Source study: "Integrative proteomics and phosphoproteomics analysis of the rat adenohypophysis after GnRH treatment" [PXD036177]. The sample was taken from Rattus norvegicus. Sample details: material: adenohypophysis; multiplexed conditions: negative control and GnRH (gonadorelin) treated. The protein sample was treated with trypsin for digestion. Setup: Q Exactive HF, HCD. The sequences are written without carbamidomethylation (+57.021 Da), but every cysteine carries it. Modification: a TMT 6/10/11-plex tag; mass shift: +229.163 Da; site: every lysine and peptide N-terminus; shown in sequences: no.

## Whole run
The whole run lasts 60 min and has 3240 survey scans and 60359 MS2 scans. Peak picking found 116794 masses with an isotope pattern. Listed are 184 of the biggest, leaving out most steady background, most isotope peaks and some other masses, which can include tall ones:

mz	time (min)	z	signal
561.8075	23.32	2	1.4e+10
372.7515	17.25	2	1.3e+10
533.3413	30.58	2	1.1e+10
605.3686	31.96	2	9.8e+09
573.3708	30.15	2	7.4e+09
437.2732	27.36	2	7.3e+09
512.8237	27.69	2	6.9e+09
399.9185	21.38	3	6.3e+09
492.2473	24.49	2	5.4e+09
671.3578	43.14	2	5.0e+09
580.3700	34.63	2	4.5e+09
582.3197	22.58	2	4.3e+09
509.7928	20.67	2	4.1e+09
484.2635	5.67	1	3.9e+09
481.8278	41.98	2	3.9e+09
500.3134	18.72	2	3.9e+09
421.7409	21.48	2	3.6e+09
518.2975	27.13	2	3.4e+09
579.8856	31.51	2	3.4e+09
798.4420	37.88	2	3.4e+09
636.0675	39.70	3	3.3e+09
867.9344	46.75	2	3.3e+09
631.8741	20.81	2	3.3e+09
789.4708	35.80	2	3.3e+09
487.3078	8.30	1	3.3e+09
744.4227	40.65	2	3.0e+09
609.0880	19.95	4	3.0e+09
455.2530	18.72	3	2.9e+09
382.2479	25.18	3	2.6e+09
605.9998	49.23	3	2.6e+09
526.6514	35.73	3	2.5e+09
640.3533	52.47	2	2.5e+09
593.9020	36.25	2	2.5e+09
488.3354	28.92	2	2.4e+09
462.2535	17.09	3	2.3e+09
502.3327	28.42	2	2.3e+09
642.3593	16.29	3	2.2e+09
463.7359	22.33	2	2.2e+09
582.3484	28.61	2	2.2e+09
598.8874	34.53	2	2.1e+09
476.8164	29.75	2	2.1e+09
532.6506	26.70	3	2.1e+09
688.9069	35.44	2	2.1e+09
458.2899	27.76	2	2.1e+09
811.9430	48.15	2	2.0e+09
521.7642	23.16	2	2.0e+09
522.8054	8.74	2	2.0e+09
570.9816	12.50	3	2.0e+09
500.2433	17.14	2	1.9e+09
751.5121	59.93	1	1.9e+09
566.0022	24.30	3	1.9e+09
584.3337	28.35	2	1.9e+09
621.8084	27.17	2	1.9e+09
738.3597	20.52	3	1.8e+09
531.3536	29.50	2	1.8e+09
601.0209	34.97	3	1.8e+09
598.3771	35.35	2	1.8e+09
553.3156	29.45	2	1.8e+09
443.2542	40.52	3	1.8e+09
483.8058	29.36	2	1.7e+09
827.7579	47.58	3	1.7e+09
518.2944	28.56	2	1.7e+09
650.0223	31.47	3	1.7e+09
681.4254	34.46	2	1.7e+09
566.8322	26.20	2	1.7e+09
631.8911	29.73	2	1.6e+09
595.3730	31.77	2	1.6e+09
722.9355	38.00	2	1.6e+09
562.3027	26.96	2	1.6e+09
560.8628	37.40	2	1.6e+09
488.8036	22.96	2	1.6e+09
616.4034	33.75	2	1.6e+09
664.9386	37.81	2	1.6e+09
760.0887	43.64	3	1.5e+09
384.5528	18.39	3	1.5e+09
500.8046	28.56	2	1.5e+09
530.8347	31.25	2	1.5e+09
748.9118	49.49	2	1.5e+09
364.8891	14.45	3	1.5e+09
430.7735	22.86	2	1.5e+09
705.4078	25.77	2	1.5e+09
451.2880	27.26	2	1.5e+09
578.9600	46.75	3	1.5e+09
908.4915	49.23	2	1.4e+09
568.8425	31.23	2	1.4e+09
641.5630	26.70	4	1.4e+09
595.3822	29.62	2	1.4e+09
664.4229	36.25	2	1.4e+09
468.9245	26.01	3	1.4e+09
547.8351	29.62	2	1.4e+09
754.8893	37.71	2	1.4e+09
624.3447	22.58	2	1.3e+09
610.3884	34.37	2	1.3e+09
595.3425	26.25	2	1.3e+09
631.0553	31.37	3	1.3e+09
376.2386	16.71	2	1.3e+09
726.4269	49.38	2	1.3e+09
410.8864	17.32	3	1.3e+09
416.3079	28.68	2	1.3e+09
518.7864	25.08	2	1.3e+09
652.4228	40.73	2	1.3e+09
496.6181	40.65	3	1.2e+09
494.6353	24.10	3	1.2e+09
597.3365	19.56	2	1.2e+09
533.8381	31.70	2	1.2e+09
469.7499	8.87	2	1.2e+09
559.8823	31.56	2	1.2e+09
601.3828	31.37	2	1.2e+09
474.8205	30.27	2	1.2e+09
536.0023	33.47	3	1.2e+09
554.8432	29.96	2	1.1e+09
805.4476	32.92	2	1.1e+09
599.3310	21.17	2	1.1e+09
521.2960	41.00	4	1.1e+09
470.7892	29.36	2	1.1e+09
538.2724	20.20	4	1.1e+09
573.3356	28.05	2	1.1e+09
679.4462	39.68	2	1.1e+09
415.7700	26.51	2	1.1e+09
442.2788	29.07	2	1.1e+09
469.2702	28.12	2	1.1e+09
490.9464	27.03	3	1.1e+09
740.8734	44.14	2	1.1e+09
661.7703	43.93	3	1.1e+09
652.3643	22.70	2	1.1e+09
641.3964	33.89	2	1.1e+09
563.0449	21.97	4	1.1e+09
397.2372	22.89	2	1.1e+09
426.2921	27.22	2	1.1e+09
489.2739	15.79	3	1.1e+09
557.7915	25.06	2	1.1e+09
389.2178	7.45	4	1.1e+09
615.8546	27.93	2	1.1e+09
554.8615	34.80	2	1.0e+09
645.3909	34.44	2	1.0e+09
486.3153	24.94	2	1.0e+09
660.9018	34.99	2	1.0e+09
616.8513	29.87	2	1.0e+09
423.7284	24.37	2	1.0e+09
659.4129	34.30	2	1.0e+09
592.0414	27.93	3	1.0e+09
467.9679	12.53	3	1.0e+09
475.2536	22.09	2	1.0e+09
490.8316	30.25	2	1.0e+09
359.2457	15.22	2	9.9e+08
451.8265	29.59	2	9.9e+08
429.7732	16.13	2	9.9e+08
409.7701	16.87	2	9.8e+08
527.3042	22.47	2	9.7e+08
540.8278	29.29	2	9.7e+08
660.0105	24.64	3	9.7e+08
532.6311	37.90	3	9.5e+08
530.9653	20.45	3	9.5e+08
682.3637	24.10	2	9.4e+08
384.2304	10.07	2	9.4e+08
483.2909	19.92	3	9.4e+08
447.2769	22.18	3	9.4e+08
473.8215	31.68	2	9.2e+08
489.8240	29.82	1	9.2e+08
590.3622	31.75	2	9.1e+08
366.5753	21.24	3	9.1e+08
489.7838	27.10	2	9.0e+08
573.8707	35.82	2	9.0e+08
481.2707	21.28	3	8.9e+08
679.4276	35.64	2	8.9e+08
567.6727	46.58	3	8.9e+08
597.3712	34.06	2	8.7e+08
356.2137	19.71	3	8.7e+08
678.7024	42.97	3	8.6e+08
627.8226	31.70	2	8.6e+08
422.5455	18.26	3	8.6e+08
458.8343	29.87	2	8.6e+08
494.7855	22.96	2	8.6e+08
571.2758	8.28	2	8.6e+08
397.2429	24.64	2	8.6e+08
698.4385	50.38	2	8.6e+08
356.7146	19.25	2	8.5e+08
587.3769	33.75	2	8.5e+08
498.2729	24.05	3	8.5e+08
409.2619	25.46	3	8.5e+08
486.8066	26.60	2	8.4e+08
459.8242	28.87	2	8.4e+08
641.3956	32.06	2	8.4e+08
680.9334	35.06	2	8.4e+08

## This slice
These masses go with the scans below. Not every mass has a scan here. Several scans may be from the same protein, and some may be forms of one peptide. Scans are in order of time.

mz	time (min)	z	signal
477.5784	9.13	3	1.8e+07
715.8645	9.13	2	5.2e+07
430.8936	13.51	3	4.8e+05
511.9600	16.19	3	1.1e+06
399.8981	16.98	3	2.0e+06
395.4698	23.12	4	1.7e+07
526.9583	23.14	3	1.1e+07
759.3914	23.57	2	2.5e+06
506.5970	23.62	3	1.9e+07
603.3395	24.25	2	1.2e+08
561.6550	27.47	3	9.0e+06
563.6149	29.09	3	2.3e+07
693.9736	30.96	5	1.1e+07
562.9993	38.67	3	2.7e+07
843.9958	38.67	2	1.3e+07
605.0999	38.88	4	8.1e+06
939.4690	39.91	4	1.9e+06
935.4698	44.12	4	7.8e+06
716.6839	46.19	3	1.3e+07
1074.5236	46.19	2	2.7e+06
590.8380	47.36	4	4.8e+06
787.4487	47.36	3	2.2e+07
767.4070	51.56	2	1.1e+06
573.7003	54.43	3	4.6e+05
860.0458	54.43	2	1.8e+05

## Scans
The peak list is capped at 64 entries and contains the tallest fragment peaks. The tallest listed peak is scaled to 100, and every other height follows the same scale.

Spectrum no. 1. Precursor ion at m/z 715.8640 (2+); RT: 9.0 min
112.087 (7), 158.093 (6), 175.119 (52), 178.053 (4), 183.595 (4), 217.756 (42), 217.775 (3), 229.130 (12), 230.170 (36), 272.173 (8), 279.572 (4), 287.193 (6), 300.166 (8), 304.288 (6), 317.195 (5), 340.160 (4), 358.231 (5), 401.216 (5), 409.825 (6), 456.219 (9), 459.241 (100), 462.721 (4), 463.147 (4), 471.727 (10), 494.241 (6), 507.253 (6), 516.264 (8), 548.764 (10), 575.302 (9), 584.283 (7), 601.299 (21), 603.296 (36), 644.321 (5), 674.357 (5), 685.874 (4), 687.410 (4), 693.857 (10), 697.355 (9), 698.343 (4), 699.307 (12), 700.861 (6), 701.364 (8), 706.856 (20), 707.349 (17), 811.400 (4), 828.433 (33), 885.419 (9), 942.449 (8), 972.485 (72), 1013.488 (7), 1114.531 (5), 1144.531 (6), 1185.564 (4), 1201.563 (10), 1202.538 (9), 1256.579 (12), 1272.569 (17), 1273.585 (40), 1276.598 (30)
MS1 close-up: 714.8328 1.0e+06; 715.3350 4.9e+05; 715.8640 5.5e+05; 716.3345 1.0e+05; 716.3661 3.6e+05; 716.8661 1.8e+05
Fragment ions:
- 112.087: R-NH3 immonium
- 158.093: y1-NH3
- 175.119: y1
- 229.130: y2-NH3
- 230.170: tag ion
- 287.193: b1
- 300.166: y3-NH3
- 317.195: y3
- 340.160: int(PGGAG)
- 401.216: y4-NH3
- 459.241: b3
- 516.264: b4
- 575.302: a5
- 603.296: b5
- 674.357: y8
- 706.856: precursor-H2O^2
- 707.349: precursor-NH3^2
- 811.400: y10-NH3
- 828.433: y10
- 885.419: b9
- 942.449: b10
- 972.485: y12
- 1013.488: b11
- 1114.531: b12
- 1144.531: y14
- 1185.564: b13
Best hit: GGDGSPGGAGATAAR
Reliability: 99%
From: Membrane-associated progesterone receptor component 2 (Pgrmc2, Q5XIU9)

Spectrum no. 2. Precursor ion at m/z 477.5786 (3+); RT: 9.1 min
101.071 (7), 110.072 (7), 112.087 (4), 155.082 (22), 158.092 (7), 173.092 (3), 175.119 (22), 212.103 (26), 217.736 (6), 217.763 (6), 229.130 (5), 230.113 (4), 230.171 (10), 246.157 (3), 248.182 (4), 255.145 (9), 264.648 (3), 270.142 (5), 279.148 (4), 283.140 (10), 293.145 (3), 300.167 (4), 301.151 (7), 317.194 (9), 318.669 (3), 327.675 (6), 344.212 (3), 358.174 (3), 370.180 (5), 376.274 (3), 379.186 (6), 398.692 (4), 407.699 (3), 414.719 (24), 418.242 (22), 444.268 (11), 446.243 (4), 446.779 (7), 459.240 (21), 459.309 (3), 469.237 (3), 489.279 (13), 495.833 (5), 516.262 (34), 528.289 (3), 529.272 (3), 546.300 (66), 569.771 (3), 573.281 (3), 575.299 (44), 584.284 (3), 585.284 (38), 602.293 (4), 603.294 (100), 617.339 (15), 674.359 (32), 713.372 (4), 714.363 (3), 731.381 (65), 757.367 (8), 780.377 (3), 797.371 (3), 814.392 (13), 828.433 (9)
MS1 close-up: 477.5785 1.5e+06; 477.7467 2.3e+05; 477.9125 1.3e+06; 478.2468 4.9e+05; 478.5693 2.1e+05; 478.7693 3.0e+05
Same neutral mass as scan 1, at another charge and at about the same time. Shared peaks include scan 1's b3, b4, b5, y1, y3, y8 and y10.
Fragment ions:
- 112.087: R-NH3 immonium
- 155.082: int(PG)
- 158.092: y1-NH3
- 173.092: int(AT)
- 175.119: y1
- 212.103: int(PGG)
- 229.130: y2-NH3
- 230.113: int(GAT)
- 230.171: tag ion
- 246.157: y2
- 264.648: y6-H2O^2
- 283.140: int(PGGA)
- 300.167: y3-NH3
- 301.151: int(AGAT)
- 317.194: y3
- 344.212: b2
- 414.719: y10^2
- 418.242: y4
- 459.240: b3
- 489.279: y5
- 516.262: b4
- 528.289: y6-H2O
- 529.272: y6-NH3
- 546.300: y6
- 575.299: a5
- 585.284: b5-H2O
- 603.294: b5
- 617.339: y7
- 674.359: y8
- 713.372: y9-H2O
- 731.381: y9
- 757.367: b7
- 814.392: b8
- 828.433: y10
Best hit: GGDGSPGGAGATAAR
Reliability: 99%
From: Membrane-associated progesterone receptor component 2 (Pgrmc2, Q5XIU9)

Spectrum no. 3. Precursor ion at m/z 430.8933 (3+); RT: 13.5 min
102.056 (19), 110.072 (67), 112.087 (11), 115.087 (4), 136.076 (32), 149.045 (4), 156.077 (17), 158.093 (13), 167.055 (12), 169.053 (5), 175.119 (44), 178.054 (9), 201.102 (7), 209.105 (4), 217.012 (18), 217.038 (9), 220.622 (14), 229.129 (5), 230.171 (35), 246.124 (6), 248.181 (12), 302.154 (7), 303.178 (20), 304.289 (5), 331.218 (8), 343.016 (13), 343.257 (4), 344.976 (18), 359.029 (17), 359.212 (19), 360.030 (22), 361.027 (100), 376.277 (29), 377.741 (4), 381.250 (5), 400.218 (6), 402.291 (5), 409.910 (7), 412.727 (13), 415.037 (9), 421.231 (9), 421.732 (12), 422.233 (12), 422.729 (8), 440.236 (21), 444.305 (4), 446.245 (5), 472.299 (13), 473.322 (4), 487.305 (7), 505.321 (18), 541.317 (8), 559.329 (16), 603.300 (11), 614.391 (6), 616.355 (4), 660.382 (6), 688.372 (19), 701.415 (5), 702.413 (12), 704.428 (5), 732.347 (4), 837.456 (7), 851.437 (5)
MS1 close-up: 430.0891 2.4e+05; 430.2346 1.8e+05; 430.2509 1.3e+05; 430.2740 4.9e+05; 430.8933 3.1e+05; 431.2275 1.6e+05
Fragment ions:
- 102.056: E immonium
- 110.072: H immonium
- 112.087: R-NH3 immonium
- 136.076: Y immonium
- 158.093: y1-NH3
- 175.119: y1
- 220.622: y3^2
- 230.171: tag ion
- 302.154: y4^2
- 303.178: y2
- 331.218: a1
- 359.212: b1
- 440.236: y3
- 444.305: a2
- 472.299: b2
- 541.317: b3-H2O
- 559.329: b3
- 603.300: y4
- 660.382: a4
- 688.372: b4
- 732.347: y5
- 851.437: b5
Best hit: ELSEYHQR
Reliability: 99%
From: Ninein (Nin, A0A8I6A7B7)

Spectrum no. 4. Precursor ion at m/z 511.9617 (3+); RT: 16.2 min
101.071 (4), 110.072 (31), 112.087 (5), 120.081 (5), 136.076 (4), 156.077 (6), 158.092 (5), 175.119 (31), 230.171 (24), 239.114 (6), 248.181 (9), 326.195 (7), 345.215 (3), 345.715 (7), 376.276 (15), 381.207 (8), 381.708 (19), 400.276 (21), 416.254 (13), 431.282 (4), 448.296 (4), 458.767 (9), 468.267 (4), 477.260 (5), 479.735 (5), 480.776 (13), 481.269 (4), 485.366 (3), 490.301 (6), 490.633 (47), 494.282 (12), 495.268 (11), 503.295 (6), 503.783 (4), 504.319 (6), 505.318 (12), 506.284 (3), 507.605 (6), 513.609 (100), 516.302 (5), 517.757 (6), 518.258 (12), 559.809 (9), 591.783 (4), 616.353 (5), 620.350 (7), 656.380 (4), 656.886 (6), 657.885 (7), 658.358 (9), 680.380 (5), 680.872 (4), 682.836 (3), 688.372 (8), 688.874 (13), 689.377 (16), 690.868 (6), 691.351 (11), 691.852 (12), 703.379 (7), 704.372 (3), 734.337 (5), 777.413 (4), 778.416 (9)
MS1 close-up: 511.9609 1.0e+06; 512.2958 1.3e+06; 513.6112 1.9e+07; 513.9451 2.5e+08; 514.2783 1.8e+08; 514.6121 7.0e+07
Fragment ions:
- 101.071: Q immonium
- 112.087: R-NH3 immonium
- 158.092: y1-NH3
- 175.119: y1
- 230.171: tag ion
- 503.295: y4
- 506.284: precursor-NH3^3
- 559.809: b6^2
- 616.353: b7^2
- 680.380: b8^2
- 703.379: y6
Best hit: KQ(+0.98)DAESLQR
Reliability: 55%
From: Farnesyl pyrophosphate synthase (Fdps, P05369), if the peptide is right

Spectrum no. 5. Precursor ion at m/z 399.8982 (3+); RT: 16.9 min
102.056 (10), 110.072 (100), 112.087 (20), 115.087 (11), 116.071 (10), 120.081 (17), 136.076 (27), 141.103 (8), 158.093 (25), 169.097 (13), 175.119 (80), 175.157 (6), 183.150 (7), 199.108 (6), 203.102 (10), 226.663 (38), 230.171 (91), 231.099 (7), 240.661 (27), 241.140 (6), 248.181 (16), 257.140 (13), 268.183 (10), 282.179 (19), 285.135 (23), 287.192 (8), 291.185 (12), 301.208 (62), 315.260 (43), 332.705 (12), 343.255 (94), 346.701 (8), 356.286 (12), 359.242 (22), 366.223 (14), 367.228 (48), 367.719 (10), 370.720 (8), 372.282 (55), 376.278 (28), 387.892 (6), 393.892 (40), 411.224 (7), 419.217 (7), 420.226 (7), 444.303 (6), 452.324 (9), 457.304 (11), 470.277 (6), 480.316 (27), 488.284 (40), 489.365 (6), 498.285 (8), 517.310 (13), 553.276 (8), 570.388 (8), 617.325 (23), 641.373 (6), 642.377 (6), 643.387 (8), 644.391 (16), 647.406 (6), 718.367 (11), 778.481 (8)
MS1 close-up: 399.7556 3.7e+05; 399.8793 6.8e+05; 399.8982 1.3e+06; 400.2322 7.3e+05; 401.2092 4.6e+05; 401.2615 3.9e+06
Fragment ions:
- 102.056: E immonium
- 110.072: H immonium
- 112.087: R-NH3 immonium
- 158.093: y1-NH3
- 175.119: y1
- 203.102: int(TE-CO)
- 230.171: tag ion
- 231.099: int(TE)
- 240.661: b2^2
- 282.179: b3-H2O^2
- 291.185: b3^2
- 315.260: a1
- 343.255: b1
- 346.701: b4-H2O^2
- 359.242: y3
- 393.892: precursor-H2O^3
- 411.224: b5-H2O^2
- 419.217: y7-H2O^2
- 420.226: b5^2
- 452.324: a2
- 470.277: y4-H2O
- 480.316: b2
- 488.284: y4
- 617.325: y5
- 718.367: y6
Best hit: LHTEEAIR
Reliability: 99%
From: Myosin light chain kinase, smooth muscle (Mylk, D3ZFU9)

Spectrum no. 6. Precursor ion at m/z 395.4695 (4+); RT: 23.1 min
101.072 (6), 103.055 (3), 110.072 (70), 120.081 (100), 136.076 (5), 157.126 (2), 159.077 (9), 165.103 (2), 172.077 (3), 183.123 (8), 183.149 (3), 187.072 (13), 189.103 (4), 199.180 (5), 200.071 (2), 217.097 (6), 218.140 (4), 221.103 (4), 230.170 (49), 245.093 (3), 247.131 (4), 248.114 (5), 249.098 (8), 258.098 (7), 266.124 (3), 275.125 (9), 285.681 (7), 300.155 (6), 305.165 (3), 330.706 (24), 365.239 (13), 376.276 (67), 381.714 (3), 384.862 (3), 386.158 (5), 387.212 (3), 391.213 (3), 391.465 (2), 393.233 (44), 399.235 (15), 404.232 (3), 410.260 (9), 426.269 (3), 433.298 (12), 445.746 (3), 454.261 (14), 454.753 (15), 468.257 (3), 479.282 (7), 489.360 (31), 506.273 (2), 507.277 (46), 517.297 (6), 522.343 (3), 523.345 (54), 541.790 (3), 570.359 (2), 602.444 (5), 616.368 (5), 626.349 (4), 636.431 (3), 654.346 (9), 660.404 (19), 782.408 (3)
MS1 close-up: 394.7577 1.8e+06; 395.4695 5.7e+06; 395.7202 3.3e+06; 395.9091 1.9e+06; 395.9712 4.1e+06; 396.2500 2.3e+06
Fragment ions:
- 101.072: Q immonium
- 110.072: H immonium
- 120.081: F immonium
- 136.076: Y immonium
- 230.170: tag ion
- 247.131: int(HH-CO)
- 266.124: int(QH)
- 275.125: int(HH)
- 330.706: y3^2
- 365.239: a1
- 376.276: y1
- 391.213: precursor-NH3^4
- 391.465: precursor-NH3^4+i
- 393.233: b1
- 399.235: y4^2
- 454.753: y5-NH3^2
- 479.282: a2
- 507.277: b2
- 523.345: y2
- 626.349: a3
- 654.346: b3
- 660.404: y3
- 782.408: b4
Best hit: YNFQHHFK
Reliability: 99%
From: Inter alpha-trypsin inhibitor, heavy chain 4 (Itih4, F7EYF5)

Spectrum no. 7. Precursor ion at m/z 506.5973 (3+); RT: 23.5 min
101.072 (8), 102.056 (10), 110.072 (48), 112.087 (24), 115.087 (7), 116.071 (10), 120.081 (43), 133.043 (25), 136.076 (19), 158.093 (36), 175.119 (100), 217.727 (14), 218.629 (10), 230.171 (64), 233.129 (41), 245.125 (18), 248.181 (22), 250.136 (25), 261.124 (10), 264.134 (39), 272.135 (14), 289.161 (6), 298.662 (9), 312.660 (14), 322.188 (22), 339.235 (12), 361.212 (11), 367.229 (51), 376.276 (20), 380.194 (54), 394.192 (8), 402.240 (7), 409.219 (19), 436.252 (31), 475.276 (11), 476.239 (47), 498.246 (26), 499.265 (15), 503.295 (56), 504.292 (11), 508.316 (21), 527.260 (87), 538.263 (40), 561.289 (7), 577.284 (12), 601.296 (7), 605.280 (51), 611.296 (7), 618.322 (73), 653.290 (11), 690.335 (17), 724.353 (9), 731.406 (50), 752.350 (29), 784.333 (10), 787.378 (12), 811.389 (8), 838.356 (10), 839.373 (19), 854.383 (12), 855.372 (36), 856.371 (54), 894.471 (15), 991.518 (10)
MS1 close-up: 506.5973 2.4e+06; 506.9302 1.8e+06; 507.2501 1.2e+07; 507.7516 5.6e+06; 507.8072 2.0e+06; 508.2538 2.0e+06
Fragment ions:
- 110.072: H immonium
- 112.087: R-NH3 immonium
- 133.043: C(cam) immonium
- 136.076: Y immonium
- 158.093: y1-NH3
- 175.119: y1
- 230.171: tag ion
- 233.129: int(PY-CO)
- 261.124: int(PY)
- 264.134: b2^2
- 272.135: y2-NH3
- 289.161: y2
- 312.660: b3^2
- 339.235: a1
- 367.229: b1
- 394.192: b4^2
- 499.265: a2
- 503.295: y4
- 527.260: b2
- 601.296: y5-NH3
- 618.322: y5
- 731.406: y6
- 787.378: b4
- 894.471: y7
- 991.518: y8
Best hit: HCPYLDTINR
Reliability: 99%
From: Ubiquitin carboxyl-terminal hydrolase 39 (Usp39, A6IAA2)

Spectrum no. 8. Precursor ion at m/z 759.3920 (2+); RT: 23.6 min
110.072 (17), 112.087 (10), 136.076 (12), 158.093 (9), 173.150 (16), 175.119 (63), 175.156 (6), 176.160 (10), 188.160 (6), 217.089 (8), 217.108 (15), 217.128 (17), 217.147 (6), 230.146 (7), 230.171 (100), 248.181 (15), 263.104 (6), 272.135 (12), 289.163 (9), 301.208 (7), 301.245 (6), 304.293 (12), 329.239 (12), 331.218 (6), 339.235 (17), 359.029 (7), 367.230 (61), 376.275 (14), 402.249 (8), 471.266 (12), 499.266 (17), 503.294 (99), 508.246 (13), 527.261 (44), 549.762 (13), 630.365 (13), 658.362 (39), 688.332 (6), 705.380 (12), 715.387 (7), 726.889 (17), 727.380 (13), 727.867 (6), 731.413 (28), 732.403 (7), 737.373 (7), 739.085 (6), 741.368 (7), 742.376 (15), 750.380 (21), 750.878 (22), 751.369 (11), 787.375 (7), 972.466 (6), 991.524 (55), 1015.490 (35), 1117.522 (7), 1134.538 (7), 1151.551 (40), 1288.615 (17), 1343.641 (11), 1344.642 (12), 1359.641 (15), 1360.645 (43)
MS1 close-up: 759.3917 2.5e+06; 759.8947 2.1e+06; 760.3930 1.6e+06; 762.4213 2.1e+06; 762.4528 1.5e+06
Same neutral mass as scan 7, in a different charge state and at about the same time. The peaks in common include that scan's b1, b2, b4, y1, y2, y4, y6 and y8.
Fragment ions:
- 110.072: H immonium
- 112.087: R-NH3 immonium
- 136.076: Y immonium
- 158.093: y1-NH3
- 175.119: y1
- 230.171: tag ion
- 272.135: y2-NH3
- 289.163: y2
- 339.235: a1
- 367.230: b1
- 402.249: y3
- 499.266: a2
- 503.294: y4
- 508.246: b6^2
- 527.261: b2
- 549.762: b7-H2O^2
- 731.413: y6
- 750.380: precursor-H2O^2
- 750.878: precursor-NH3^2
- 787.375: b4
- 991.524: y8
- 1015.490: b6
- 1134.538: y9-NH3
- 1151.551: y9
Best hit: HCPYLDTINR
Reliability: 99%
From: Ubiquitin carboxyl-terminal hydrolase 39 (Usp39, A6IAA2)

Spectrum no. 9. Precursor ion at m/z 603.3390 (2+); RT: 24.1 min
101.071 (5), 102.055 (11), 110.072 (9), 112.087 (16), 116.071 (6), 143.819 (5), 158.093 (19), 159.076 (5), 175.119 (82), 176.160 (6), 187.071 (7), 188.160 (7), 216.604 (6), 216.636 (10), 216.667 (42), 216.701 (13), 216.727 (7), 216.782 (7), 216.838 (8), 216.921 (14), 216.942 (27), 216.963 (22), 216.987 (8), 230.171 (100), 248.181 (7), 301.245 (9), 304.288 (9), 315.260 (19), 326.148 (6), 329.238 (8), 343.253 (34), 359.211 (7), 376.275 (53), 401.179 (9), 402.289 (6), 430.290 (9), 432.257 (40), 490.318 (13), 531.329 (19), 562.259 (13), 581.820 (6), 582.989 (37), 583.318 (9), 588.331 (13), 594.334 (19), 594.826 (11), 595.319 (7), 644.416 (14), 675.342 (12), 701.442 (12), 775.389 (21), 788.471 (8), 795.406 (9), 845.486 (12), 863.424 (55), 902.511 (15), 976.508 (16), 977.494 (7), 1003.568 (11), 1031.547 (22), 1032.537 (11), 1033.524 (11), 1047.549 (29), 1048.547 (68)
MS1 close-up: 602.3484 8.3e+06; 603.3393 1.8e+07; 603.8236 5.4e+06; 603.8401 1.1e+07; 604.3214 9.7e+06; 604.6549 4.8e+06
Fragment ions:
- 102.055: E immonium
- 112.087: R-NH3 immonium
- 158.093: y1-NH3
- 175.119: y1
- 230.171: tag ion
- 315.260: a1
- 343.253: b1
- 401.179: y4-NH3
- 402.289: a2
- 430.290: b2
- 531.329: b3
- 562.259: y6
- 594.334: precursor-H2O^2
- 594.826: precursor-NH3^2
- 644.416: b4
- 675.342: y7
- 701.442: b5
- 788.471: b6
- 845.486: b7
- 863.424: y9
- 902.511: b8
- 1003.568: a9
- 1031.547: b9
Best hit: LSTLGSGGER
Reliability: 99%
From: Membrane-associated progesterone receptor component 2 (Pgrmc2, Q5XIU9)

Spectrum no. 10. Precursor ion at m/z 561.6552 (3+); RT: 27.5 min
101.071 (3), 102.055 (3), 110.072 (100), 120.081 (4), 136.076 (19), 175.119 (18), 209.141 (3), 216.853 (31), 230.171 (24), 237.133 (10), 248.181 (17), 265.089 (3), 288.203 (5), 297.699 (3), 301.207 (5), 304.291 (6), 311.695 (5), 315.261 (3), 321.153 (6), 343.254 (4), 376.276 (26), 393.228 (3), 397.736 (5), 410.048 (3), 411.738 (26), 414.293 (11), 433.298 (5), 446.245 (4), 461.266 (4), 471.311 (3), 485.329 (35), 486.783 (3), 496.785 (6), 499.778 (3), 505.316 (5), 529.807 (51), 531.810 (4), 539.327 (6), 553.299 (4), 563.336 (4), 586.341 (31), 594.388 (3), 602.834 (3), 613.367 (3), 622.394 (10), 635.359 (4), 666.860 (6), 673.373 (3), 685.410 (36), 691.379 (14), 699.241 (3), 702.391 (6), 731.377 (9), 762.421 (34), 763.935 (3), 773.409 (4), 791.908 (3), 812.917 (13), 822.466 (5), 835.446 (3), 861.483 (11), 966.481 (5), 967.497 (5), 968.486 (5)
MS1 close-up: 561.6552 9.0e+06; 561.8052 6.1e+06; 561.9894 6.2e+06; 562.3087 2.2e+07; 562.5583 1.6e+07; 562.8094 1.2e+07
Fragment ions:
- 101.071: Q immonium
- 102.055: E immonium
- 110.072: H immonium
- 209.141: int(VH-CO)
- 230.171: tag ion
- 237.133: int(VH)
- 315.261: a1
- 343.254: b1
- 376.276: y1
- 411.738: b5^2
- 461.266: b6^2
- 471.311: b2
- 496.785: b7^2
- 499.778: y7^2
- 505.316: y2
- 586.341: b3
- 673.373: y4-H2O
- 685.410: b4
- 691.379: y4
- 762.421: y5
- 822.466: b5
- 861.483: y6
Best hit: LQDVHVAEGEK
Reliability: 99%
From: Myosin light chain kinase, smooth muscle (Mylk, D3ZFU9)

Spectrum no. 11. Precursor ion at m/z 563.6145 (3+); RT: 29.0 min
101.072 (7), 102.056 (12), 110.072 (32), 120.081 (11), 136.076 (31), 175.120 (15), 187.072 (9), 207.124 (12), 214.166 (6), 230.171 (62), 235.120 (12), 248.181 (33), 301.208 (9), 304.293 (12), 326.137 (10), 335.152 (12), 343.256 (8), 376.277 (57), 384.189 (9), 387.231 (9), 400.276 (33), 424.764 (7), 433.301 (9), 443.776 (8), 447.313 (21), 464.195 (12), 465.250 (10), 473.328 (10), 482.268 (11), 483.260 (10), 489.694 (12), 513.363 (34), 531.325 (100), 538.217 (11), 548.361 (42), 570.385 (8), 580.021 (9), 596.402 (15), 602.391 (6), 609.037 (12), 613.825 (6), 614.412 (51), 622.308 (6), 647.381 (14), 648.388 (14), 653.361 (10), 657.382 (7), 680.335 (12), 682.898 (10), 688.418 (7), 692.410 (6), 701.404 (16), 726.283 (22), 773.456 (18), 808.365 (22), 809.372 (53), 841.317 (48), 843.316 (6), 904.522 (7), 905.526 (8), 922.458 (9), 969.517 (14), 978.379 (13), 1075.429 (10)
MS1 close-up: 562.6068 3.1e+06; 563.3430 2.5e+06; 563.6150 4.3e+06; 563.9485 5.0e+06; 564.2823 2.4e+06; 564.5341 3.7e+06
Fragment ions:
- 102.056: E immonium
- 110.072: H immonium
- 120.081: F immonium
- 175.120: y1
- 230.171: tag ion
- 301.208: b1
- 335.152: y2
- 400.276: b2
- 424.764: b6^2
- 464.195: y3
- 489.694: y7^2
- 513.363: b3
- 538.217: y8^2
- 596.402: b4-H2O
- 614.412: b4
- 726.283: y5
- 841.317: y6
- 978.379: y7
- 1075.429: y8
Best hit: AVITPHDFDECR
Reliability: 99%
From: Ceramide transfer protein (Cert1, D4ACN6)

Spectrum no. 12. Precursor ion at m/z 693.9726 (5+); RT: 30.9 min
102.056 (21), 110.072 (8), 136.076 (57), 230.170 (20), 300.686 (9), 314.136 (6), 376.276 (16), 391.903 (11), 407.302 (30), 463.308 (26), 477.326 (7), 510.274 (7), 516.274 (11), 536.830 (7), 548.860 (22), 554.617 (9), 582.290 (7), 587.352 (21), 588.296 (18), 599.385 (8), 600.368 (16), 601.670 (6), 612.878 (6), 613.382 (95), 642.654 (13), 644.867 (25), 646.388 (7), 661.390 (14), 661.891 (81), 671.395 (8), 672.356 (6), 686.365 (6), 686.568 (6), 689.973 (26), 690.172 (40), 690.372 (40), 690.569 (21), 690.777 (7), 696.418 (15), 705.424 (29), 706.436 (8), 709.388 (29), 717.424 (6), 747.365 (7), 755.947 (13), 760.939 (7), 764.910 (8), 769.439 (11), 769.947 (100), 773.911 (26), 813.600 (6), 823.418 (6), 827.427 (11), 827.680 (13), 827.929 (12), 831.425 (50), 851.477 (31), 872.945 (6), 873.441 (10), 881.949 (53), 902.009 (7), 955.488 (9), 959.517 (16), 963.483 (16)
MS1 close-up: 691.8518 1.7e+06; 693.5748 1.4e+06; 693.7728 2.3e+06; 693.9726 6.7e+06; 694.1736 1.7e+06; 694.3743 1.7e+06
Fragment ions:
- 102.056: E immonium
- 110.072: H immonium
- 136.076: Y immonium
- 230.170: tag ion
- 300.686: y3^2
- 314.136: int(EPS)
- 376.276: y1
- 391.903: y6^3
- 407.302: b3^2
- 463.308: y2
- 516.274: y9^3
- 536.830: y5^2
- 548.860: b6^2
- 554.617: y10^3
- 587.352: y6^2
- 588.296: y11^3
- 600.368: y3
- 613.382: b7^2
- 642.654: y12^3
- 644.867: y7^2
- 689.973: precursor-H2O^5
- 690.172: precursor-NH3^5
- 690.372: precursor-NH3^5+i
- 690.569: precursor-NH3^5+2i
- 696.418: b9-H2O^2
- 705.424: b9^2
- 709.388: y8^2
- 760.939: b10-H2O^2
- 764.910: y9-H2O^2
- 769.947: b10^2
- 773.911: y9^2
- 813.600: b3
- 831.425: y10^2
- 851.477: b11^2
- 872.945: y11-H2O^2
- 873.441: y11-NH3^2
- 881.949: y11^2
- 902.009: b12^2
- 955.488: b19^3
- 959.517: b13^2
- 963.483: y12^2
Best hit: LLKPGEEPSEYTDEEDTKDHSK isolated at M+2
Reliability: 99%
From: Membrane-associated progesterone receptor component 2 (Pgrmc2, Q5XIU9)

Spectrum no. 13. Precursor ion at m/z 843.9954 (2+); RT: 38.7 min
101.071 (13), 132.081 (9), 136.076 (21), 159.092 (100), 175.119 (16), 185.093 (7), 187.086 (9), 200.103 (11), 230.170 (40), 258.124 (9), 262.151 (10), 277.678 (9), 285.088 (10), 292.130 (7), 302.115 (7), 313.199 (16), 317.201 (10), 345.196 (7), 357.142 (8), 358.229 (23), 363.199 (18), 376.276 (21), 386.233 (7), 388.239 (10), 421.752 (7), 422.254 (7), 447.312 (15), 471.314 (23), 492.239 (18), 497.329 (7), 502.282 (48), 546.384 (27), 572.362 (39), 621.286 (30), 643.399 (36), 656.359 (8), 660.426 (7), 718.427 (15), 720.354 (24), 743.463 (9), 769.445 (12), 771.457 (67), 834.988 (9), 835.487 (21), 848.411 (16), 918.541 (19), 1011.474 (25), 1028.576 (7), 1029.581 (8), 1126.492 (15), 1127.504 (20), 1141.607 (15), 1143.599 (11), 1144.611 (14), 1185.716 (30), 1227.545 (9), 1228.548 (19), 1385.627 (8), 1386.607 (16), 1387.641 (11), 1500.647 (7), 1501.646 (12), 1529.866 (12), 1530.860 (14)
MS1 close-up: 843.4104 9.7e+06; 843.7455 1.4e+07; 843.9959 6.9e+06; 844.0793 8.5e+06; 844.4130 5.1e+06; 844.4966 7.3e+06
Fragment ions:
- 230.170: tag ion
- 317.201: b1
- 376.276: y1
- 388.239: b2
- 447.312: y2
- 502.282: b3
- 546.384: y3
- 643.399: y4-H2O
- 656.359: b5
- 718.427: y5
- 769.445: b6
- 834.988: precursor-H2O^2
- 835.487: precursor-NH3^2
- 918.541: y7
- 1141.607: b10
- 1185.716: y10
Best hit: SANPGISIGDVAK
Reliability: 99%
From: High mobility group box 3 like 1 (Hmgb3, A0A0G2JVF5)
Another precursor seems to contribute: QITAQAWDGTTDYQVEETSR/3 at m/z 843.41, with y1 175.119, y2 262.151, y3 363.199, b2 471.314, y4 492.239, b3 572.362, y5 621.286, y6 720.354, b5 771.457, y7 848.411, y8 1011.474, b7 1028.576, b8 1143.599, y10 1227.545, y12 1385.627, y13 1500.647

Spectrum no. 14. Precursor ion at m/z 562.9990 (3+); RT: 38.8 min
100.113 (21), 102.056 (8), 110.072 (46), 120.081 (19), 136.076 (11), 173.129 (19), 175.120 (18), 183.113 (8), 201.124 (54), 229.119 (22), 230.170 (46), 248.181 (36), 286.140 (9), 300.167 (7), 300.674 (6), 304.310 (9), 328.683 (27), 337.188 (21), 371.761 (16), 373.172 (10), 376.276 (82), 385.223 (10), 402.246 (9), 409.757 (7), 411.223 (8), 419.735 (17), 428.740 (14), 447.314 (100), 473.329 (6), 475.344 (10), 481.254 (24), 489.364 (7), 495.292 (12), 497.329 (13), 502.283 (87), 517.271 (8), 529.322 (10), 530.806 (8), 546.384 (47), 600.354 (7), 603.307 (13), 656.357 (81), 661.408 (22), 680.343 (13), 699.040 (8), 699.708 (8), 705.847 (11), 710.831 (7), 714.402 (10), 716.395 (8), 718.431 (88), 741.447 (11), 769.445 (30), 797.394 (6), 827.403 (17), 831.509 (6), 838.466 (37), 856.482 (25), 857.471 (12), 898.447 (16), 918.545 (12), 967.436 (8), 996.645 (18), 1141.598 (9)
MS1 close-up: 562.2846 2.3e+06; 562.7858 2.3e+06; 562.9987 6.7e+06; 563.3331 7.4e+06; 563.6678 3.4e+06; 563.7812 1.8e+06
The same neutral mass as scan 13, in a different charge state and at about the same time. Recurring here: that scan's b5, b6, b10, y1, y2, y3, y5 and y7.
Fragment ions:
- 173.129: int(IS-CO)
- 183.113: int(IS-H2O)
- 201.124: int(IS)
- 230.170: tag ion
- 286.140: int(IGD)
- 373.172: int(SIGD)
- 376.276: y1
- 447.314: y2
- 502.283: b3
- 546.384: y3
- 656.357: b5
- 661.408: y4
- 718.431: y5
- 741.447: a6
- 769.445: b6
- 831.509: y6
- 838.466: b7-H2O
- 856.482: b7
- 918.545: y7
- 1141.598: b10
Best hit: SANPGISIGDVAK
Reliability: 99%
From: High mobility group box 3 like 1 (Hmgb3, A0A0G2JVF5)

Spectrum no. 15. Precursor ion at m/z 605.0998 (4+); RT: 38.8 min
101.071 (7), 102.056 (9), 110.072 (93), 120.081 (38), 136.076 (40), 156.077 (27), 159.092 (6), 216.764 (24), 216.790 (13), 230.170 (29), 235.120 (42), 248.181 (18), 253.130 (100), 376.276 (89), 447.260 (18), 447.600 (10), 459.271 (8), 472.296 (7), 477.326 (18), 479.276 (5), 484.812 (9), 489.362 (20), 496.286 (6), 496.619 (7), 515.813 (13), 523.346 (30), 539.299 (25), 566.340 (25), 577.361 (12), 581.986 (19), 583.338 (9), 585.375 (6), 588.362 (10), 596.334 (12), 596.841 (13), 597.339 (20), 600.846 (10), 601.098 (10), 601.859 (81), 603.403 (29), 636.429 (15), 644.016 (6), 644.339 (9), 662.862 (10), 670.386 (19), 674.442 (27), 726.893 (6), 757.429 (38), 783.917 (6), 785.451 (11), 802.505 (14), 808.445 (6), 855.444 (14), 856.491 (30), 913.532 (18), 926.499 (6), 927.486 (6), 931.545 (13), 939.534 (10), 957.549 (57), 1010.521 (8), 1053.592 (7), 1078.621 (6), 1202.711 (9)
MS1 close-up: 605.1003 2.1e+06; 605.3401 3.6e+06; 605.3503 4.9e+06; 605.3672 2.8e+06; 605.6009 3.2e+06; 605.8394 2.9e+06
Fragment ions:
- 101.071: Q immonium
- 102.056: E immonium
- 110.072: H immonium
- 120.081: F immonium
- 136.076: Y immonium
- 230.170: tag ion
- 376.276: y1
- 447.260: b10^3
- 484.812: b7^2
- 489.362: y2
- 496.286: b11^3
- 496.619: b11^3+i
- 539.299: b12^3
- 566.340: b8^2
- 581.986: b13^3
- 600.846: precursor-NH3^4
- 601.098: precursor-NH3^4+i
- 601.859: b9^2
- 603.403: y3
- 670.386: b10^2
- 674.442: y4
- 802.505: y5
- 808.445: b12^2
- 913.532: y6-H2O
- 931.545: y6
- 1078.621: y7
- 1202.711: b9
Best hit: RVPATTLYAHFEQANIK
Reliability: 99%
From: Nuclear pore complex protein Nup54 (Nup54, P70582)

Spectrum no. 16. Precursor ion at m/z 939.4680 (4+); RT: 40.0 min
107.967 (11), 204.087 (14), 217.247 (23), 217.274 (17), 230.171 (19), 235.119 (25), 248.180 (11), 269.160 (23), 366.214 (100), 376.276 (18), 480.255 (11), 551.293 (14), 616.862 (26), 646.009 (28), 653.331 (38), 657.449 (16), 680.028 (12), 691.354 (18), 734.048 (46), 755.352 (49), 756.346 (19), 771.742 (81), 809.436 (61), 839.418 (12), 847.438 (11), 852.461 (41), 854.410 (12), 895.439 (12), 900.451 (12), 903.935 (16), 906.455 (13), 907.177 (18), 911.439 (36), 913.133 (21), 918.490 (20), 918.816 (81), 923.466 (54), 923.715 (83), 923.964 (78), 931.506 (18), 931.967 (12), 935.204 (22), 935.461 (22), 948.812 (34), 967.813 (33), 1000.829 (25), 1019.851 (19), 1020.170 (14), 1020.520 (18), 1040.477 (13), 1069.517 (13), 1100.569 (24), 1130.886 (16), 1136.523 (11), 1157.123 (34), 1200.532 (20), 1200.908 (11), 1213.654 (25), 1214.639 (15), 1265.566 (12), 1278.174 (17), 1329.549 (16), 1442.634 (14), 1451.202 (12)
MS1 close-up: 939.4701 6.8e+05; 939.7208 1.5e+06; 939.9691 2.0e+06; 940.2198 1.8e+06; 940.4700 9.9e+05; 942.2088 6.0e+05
Fragment ions:
- 230.171: tag ion
- 235.119: int(PH)
- 269.160: y2
- 366.214: y3
- 480.255: y4
- 551.293: y5
- 646.009: b11^3
- 653.331: b7^2
- 691.354: y7-CH4SO
- 734.048: b13^3
- 755.352: y7
- 771.742: b14^3
- 809.436: b15^3
- 847.438: y9-CH4SO
- 852.461: b16^3
- 854.410: y8
- 911.439: y9
- 923.466: precursor-CH4SO^4
- 923.715: precursor-CH4SO^4+i
- 923.964: precursor-CH4SO^4+2i
- 935.204: precursor-NH3^4
- 935.461: precursor-NH3^4+i
- 948.812: b18^3
- 967.813: b19^3
- 1000.829: b20^3
- 1019.851: b21^3
- 1040.477: y10
- 1100.569: b13^2
- 1136.523: y11-CH4SO
- 1157.123: b14^2
- 1200.532: y11
- 1213.654: b15^2
- 1265.566: y12-CH4SO
- 1278.174: b16^2
- 1329.549: y12
- 1442.634: y13
- 1451.202: b19^2
Best hit: KSEEEEDASKDTYIIECEGVGM(+15.99)ANPHL
Reliability: 99%
From: RNA 3'-terminal phosphate cyclase (Rtca, A0A8I6AF49)

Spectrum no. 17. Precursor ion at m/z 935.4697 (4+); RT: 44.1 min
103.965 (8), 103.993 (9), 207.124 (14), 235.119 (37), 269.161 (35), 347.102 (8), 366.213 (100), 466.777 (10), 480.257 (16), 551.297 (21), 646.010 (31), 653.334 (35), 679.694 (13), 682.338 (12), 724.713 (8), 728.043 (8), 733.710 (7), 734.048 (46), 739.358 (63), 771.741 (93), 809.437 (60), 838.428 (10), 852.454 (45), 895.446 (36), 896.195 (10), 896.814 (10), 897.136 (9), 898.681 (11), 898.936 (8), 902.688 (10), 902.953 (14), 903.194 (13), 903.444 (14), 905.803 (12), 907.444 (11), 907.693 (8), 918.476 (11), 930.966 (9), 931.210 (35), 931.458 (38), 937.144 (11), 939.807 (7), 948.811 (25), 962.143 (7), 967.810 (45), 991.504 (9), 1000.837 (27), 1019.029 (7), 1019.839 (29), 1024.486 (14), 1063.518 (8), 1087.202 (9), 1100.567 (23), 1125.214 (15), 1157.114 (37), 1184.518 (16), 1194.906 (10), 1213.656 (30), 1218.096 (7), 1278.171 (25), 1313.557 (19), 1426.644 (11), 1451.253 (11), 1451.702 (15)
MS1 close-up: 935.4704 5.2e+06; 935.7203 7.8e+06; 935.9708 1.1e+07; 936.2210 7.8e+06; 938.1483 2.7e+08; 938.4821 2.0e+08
Compared with scan 16, the neutral mass is about 15.99 Da lighter. The peaks in common include scan 16's b18^3, b19^3, b20^3, b21^3, y2, y3, y4 and y5. Moved by the same mass: that scan's y7 to 739.358, y8 to 838.428, y9 to 895.446, y10 to 1024.486, y11 to 1184.518.
Fragment ions:
- 207.124: int(PH-CO)
- 235.119: int(PH)
- 269.161: y2
- 347.102: int(CEG)
- 366.213: y3
- 466.777: b4^2
- 480.257: y4
- 551.297: y5
- 646.010: b11^3
- 653.334: b7^2
- 679.694: b12^3
- 682.338: y6
- 734.048: b13^3
- 739.358: y7
- 771.741: b14^3
- 809.437: b15^3
- 838.428: y8
- 852.454: b16^3
- 895.446: y9
- 905.803: b17^3
- 930.966: precursor-H2O^4
- 931.210: precursor-NH3^4
- 931.458: precursor-NH3^4+i
- 948.811: b18^3
- 967.810: b19^3
- 1000.837: b20^3
- 1019.029: b12^2
- 1019.839: b21^3
- 1024.486: y10
- 1063.518: b22^3
- 1087.202: b23^3
- 1100.567: b13^2
- 1125.214: b24^3
- 1157.114: b14^2
- 1184.518: y11
- 1213.656: b15^2
- 1278.171: b16^2
- 1313.557: y12
- 1426.644: y13
Best hit: KSEEEEDASKDTYIIECEGVGMANPHL
Reliability: 99%
From: RNA 3'-terminal phosphate cyclase (Rtca, A0A8I6AF49)

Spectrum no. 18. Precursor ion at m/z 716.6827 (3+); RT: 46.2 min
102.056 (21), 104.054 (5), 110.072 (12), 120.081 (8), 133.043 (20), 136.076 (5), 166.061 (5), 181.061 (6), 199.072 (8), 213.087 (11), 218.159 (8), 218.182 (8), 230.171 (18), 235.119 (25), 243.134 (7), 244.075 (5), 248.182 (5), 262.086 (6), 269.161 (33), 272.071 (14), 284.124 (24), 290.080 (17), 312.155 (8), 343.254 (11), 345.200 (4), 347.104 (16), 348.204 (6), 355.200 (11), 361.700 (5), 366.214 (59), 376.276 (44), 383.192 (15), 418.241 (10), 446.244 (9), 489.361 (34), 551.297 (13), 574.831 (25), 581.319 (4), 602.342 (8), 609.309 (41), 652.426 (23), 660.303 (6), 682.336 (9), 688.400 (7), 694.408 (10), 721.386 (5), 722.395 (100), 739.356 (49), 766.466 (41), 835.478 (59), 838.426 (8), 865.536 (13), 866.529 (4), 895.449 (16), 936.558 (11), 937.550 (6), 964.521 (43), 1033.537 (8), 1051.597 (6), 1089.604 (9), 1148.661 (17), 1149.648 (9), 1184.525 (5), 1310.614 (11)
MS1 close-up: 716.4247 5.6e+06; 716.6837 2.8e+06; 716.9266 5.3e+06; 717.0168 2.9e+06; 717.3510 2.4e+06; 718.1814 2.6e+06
Against scan 17, this peptide measures about 1590.82 Da lighter. The peaks in common include scan 17's y2, y3, y5, y6, y7, y8, y9 and y11.
Fragment ions:
- 102.056: E immonium
- 104.054: M immonium
- 110.072: H immonium
- 133.043: C(cam) immonium
- 136.076: Y immonium
- 230.171: tag ion
- 235.119: int(PH)
- 243.134: int(IE)
- 262.086: int(EC-CO)
- 269.161: y2
- 272.071: int(EC-H2O)
- 290.080: int(EC)
- 345.200: b1
- 347.104: int(CEG)
- 348.204: y3-H2O
- 366.214: y3
- 446.244: b2
- 551.297: y5
- 581.319: a3
- 609.309: b3
- 682.336: y6
- 722.395: b4
- 739.356: y7
- 835.478: b5
- 838.426: y8
- 895.449: y9
- 964.521: b6
- 1184.525: y11
- 1310.614: b9
Best hit: DTYIIECEGVGMANPHL
Reliability: 99%
From: RNA 3'-terminal phosphate cyclase (Rtca, A0A8I6AF49)

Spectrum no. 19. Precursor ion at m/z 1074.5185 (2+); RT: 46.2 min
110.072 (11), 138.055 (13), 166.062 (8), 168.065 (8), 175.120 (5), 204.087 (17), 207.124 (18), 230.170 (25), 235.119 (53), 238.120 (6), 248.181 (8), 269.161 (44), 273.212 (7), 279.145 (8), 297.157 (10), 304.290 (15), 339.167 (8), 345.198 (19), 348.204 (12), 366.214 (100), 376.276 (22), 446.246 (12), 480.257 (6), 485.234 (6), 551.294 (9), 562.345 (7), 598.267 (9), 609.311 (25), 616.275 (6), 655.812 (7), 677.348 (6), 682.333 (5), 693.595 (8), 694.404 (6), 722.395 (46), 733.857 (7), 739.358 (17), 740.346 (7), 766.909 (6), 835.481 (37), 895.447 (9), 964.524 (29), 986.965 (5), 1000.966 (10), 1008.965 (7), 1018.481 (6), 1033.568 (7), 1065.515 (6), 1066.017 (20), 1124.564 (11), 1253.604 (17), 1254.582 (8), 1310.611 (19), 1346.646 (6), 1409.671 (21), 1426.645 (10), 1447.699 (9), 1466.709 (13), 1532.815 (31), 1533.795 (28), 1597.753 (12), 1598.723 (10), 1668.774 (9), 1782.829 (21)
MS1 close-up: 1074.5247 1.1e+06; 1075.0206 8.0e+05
The same neutral mass as scan 18, at another charge and at about the same time. The peaks in common include that scan's b6, b9, y2, y3, y5, y6, y7 and y9.
Fragment ions:
- 110.072: H immonium
- 207.124: int(PH-CO)
- 230.170: tag ion
- 235.119: int(PH)
- 269.161: y2
- 345.198: b1
- 348.204: y3-H2O
- 366.214: y3
- 446.246: b2
- 480.257: y4
- 551.294: y5
- 609.311: b3
- 682.333: y6
- 694.404: a4
- 722.395: b4
- 739.358: y7
- 835.481: b5
- 895.447: y9
- 964.524: b6
- 1008.965: b16^2
- 1065.515: precursor-H2O^2
- 1066.017: precursor-NH3^2
- 1124.564: b7
- 1253.604: b8
- 1310.611: b9
- 1409.671: b10
- 1426.645: y13
- 1466.709: b11
- 1597.753: b12
- 1668.774: b13
- 1782.829: b14
Best hit: DTYIIECEGVGMANPHL
Reliability: 99%
From: RNA 3'-terminal phosphate cyclase (Rtca, A0A8I6AF49)

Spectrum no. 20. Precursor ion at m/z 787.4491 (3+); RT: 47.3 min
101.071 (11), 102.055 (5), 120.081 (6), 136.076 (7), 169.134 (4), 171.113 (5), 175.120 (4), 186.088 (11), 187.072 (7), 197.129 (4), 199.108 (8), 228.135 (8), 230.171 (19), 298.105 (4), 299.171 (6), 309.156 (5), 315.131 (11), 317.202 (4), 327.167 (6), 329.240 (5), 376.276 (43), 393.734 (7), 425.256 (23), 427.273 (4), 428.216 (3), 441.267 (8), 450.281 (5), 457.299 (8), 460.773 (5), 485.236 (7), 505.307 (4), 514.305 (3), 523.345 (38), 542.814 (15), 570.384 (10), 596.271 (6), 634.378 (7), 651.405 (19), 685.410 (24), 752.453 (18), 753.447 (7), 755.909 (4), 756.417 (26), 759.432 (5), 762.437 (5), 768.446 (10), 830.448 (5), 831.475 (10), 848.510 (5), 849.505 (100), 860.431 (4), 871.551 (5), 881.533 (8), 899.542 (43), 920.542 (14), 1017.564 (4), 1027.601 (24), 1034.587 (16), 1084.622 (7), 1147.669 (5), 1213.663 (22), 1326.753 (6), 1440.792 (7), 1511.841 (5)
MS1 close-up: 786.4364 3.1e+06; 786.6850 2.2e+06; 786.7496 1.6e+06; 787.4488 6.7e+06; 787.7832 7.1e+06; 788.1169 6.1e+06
Fragment ions:
- 101.071: Q immonium
- 102.055: E immonium
- 120.081: F immonium
- 171.113: int(PT-CO)
- 186.088: int(QG)
- 187.072: int(GE)
- 199.108: int(PT)
- 228.135: int(LN)
- 230.171: tag ion
- 299.171: int(IQG)
- 309.156: int(PTQ-H2O)
- 315.131: int(QGE)
- 327.167: int(PTQ)
- 329.240: b1
- 376.276: y1
- 425.256: y5^2
- 428.216: int(IQGE)
- 457.299: b2
- 460.773: y6^2
- 523.345: y2
- 570.384: b3
- 634.378: y3-NH3
- 651.405: y3
- 685.410: b4
- 752.453: y4
- 768.446: b5-H2O
- 849.505: y5
- 871.551: a6
- 881.533: b6-H2O
- 899.542: b6
- 920.542: y6
- 1017.564: y7-NH3
- 1027.601: b7
- 1034.587: y7
- 1084.622: b8
- 1147.669: y8
- 1213.663: b9
- 1326.753: b10
- 1440.792: b11
- 1511.841: b12
Best hit: VQLDTIQGELNAPTQFK
Reliability: 99%
From: Nuclear pore complex protein Nup54 (Nup54, P70582)

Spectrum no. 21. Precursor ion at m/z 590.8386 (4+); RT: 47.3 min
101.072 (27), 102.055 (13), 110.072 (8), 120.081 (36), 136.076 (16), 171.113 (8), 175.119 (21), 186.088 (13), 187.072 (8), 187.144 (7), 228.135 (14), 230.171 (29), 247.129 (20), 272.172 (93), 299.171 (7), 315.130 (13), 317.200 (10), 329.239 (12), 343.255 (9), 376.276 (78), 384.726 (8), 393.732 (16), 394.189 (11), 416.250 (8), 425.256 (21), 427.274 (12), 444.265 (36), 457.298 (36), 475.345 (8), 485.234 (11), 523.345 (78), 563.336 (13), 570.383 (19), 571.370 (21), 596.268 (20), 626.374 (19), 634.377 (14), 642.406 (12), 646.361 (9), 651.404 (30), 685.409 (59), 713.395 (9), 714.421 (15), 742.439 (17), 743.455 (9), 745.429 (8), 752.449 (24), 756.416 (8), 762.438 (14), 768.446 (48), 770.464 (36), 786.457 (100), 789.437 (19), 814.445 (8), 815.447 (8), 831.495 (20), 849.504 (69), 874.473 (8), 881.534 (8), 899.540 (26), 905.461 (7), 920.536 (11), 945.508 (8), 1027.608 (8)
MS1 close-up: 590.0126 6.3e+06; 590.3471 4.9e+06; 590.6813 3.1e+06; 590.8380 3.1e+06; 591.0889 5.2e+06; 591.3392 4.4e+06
Same neutral mass as scan 20, at another charge and at about the same time. The peaks in common include that scan's b7, y1, y2, y3, y4, y5, y5^2 and y6.
Fragment ions:
- 101.072: Q immonium
- 102.055: E immonium
- 120.081: F immonium
- 186.088: int(QG)
- 187.072: int(GE)
- 228.135: int(LN)
- 230.171: tag ion
- 299.171: int(IQG)
- 315.130: int(QGE)
- 329.239: b1
- 376.276: y1
- 416.250: y5-H2O^2
- 425.256: y5^2
- 457.298: b2
- 523.345: y2
- 570.383: b3
- 634.377: y3-NH3
- 651.404: y3
- 685.409: b4
- 752.449: y4
- 768.446: b5-H2O
- 786.457: b5
- 831.495: y5-H2O
- 849.504: y5
- 881.534: b6-H2O
- 899.540: b6
- 920.536: y6
- 1027.608: b7
Best hit: VQLDTIQGELNAPTQFK
Reliability: 99%
From: Nuclear pore complex protein Nup54 (Nup54, P70582)
Another precursor seems to contribute: LLDAQLATGGIVDPR/3 at m/z 590.01, with y1 175.119, y2 272.172, b3 571.370, b4 642.406, y7 713.395, b5 770.464, y8 814.445

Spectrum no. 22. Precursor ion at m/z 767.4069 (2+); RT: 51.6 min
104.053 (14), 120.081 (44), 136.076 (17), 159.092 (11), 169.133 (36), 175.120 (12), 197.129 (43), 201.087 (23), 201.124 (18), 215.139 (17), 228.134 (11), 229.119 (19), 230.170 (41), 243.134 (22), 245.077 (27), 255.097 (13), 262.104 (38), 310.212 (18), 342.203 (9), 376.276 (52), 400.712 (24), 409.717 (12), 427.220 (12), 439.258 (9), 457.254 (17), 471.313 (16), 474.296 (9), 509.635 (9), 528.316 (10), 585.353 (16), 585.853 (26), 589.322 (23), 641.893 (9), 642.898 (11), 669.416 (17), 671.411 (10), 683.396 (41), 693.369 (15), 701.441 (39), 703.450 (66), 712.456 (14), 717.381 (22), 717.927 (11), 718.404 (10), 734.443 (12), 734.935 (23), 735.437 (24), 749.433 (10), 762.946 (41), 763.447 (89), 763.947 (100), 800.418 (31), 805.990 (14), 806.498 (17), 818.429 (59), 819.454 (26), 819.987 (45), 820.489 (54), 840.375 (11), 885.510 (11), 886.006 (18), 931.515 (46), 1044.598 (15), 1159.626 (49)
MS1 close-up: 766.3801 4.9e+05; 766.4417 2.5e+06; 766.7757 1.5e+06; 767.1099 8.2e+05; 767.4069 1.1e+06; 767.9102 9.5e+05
Fragment ions:
- 104.053: M immonium
- 230.170: tag ion
- 245.077: y2-NH3
- 262.104: y2
- 342.203: int(LLD)
- 474.296: b2
- 589.322: b3
- 717.381: b4
- 800.418: b5-H2O
- 818.429: b5
- 931.515: b6
- 1044.598: b7
- 1159.626: b8
Best hit: MLDQTLLDLNE
Reliability: 99%
From: Tropomyosin alpha-3 chain (Tpm3, Q63610)

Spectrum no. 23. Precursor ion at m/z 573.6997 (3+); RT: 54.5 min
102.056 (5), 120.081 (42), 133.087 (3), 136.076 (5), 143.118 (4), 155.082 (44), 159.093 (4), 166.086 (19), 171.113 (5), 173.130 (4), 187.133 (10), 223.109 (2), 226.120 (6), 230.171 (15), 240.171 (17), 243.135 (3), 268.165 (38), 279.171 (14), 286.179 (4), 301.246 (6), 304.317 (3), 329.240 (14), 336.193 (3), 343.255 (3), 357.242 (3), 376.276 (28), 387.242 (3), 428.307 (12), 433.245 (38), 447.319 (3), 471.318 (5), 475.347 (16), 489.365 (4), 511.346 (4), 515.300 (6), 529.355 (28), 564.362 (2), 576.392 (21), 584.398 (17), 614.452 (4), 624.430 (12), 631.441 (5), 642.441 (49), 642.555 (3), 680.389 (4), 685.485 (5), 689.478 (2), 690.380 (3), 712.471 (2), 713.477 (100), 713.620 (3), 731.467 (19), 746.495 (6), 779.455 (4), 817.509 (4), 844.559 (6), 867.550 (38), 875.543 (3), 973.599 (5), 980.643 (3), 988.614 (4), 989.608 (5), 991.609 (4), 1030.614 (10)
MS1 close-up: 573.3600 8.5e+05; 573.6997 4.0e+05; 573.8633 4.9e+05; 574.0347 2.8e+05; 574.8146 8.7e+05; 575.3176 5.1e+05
Fragment ions:
- 102.056: E immonium
- 120.081: F immonium
- 230.171: tag ion
- 343.255: b1
- 376.276: y1
- 471.318: b3
- 475.347: y2
- 576.392: y3
- 584.398: b4
- 689.478: y4
- 731.467: b5
- 746.495: y5
- 844.559: b6
- 875.543: y6
- 973.599: b7
- 988.614: y7
- 1030.614: b8
Best hit: LGAIFLEGITVK
Reliability: 99%
From: mRNA-capping enzyme (Rngtt, A6IIL7)

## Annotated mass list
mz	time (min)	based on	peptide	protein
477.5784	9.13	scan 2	GGDGSPGGAGATAAR	Pgrmc2
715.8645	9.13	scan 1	GGDGSPGGAGATAAR	Pgrmc2
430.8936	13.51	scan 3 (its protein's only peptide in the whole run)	ELSEYHQR	Nin (rests on one peptide)
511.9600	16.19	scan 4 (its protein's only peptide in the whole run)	KQ(+0.98)DAESLQR (uncertain)	Fdps, if the peptide is right (rests on one peptide)
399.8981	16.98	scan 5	LHTEEAIR	Mylk
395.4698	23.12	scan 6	YNFQHHFK	Itih4
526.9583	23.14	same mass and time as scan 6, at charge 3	YNFQHHFK	Itih4
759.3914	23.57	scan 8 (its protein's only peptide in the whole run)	HCPYLDTINR	Usp39 (rests on one peptide)
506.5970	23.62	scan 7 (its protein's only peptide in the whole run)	HCPYLDTINR	Usp39 (rests on one peptide)
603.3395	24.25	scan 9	LSTLGSGGER	Pgrmc2
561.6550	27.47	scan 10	LQDVHVAEGEK	Mylk
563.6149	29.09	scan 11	AVITPHDFDECR	Cert1
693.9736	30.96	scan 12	LLKPGEEPSEYTDEEDTKDHSK isolated at M+2	Pgrmc2
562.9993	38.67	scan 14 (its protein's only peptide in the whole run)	SANPGISIGDVAK	Hmgb3 (rests on one peptide)
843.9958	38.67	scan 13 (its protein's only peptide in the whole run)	SANPGISIGDVAK	Hmgb3 (rests on one peptide)
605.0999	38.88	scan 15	RVPATTLYAHFEQANIK	Nup54
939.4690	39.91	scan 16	KSEEEEDASKDTYIIECEGVGM(+15.99)ANPHL	Rtca
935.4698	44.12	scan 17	KSEEEEDASKDTYIIECEGVGMANPHL	Rtca
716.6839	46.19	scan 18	DTYIIECEGVGMANPHL	Rtca
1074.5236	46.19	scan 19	DTYIIECEGVGMANPHL	Rtca
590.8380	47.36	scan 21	VQLDTIQGELNAPTQFK	Nup54
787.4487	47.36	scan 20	VQLDTIQGELNAPTQFK	Nup54
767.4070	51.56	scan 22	MLDQTLLDLNE	Tpm3
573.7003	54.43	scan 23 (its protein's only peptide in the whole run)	LGAIFLEGITVK	Rngtt (rests on one peptide)
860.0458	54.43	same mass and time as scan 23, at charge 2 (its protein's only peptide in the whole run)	LGAIFLEGITVK	Rngtt (rests on one peptide)

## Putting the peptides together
- Scans 1, 2, 9 and 12: 3 peptides of Membrane-associated progesterone receptor component 2 (Pgrmc2, Q5XIU9). These scans cover residues 10-34 and 194-215 of its 217 residues.
- Scans 5 and 10: 2 peptides of Myosin light chain kinase, smooth muscle (Mylk, D3ZFU9). These scans cover residues 877-884 and 1147-1157 of its 1961 residues.
- Scans 15, 20 and 21: 2 peptides of Nuclear pore complex protein Nup54 (Nup54, P70582). These scans cover residues 258-274 and 415-431 of its 510 residues.
- Scans 16, 17, 18 and 19: 2 peptides of RNA 3'-terminal phosphate cyclase (Rtca, A0A8I6AF49). These scans cover residues 340-366 of its 366 residues.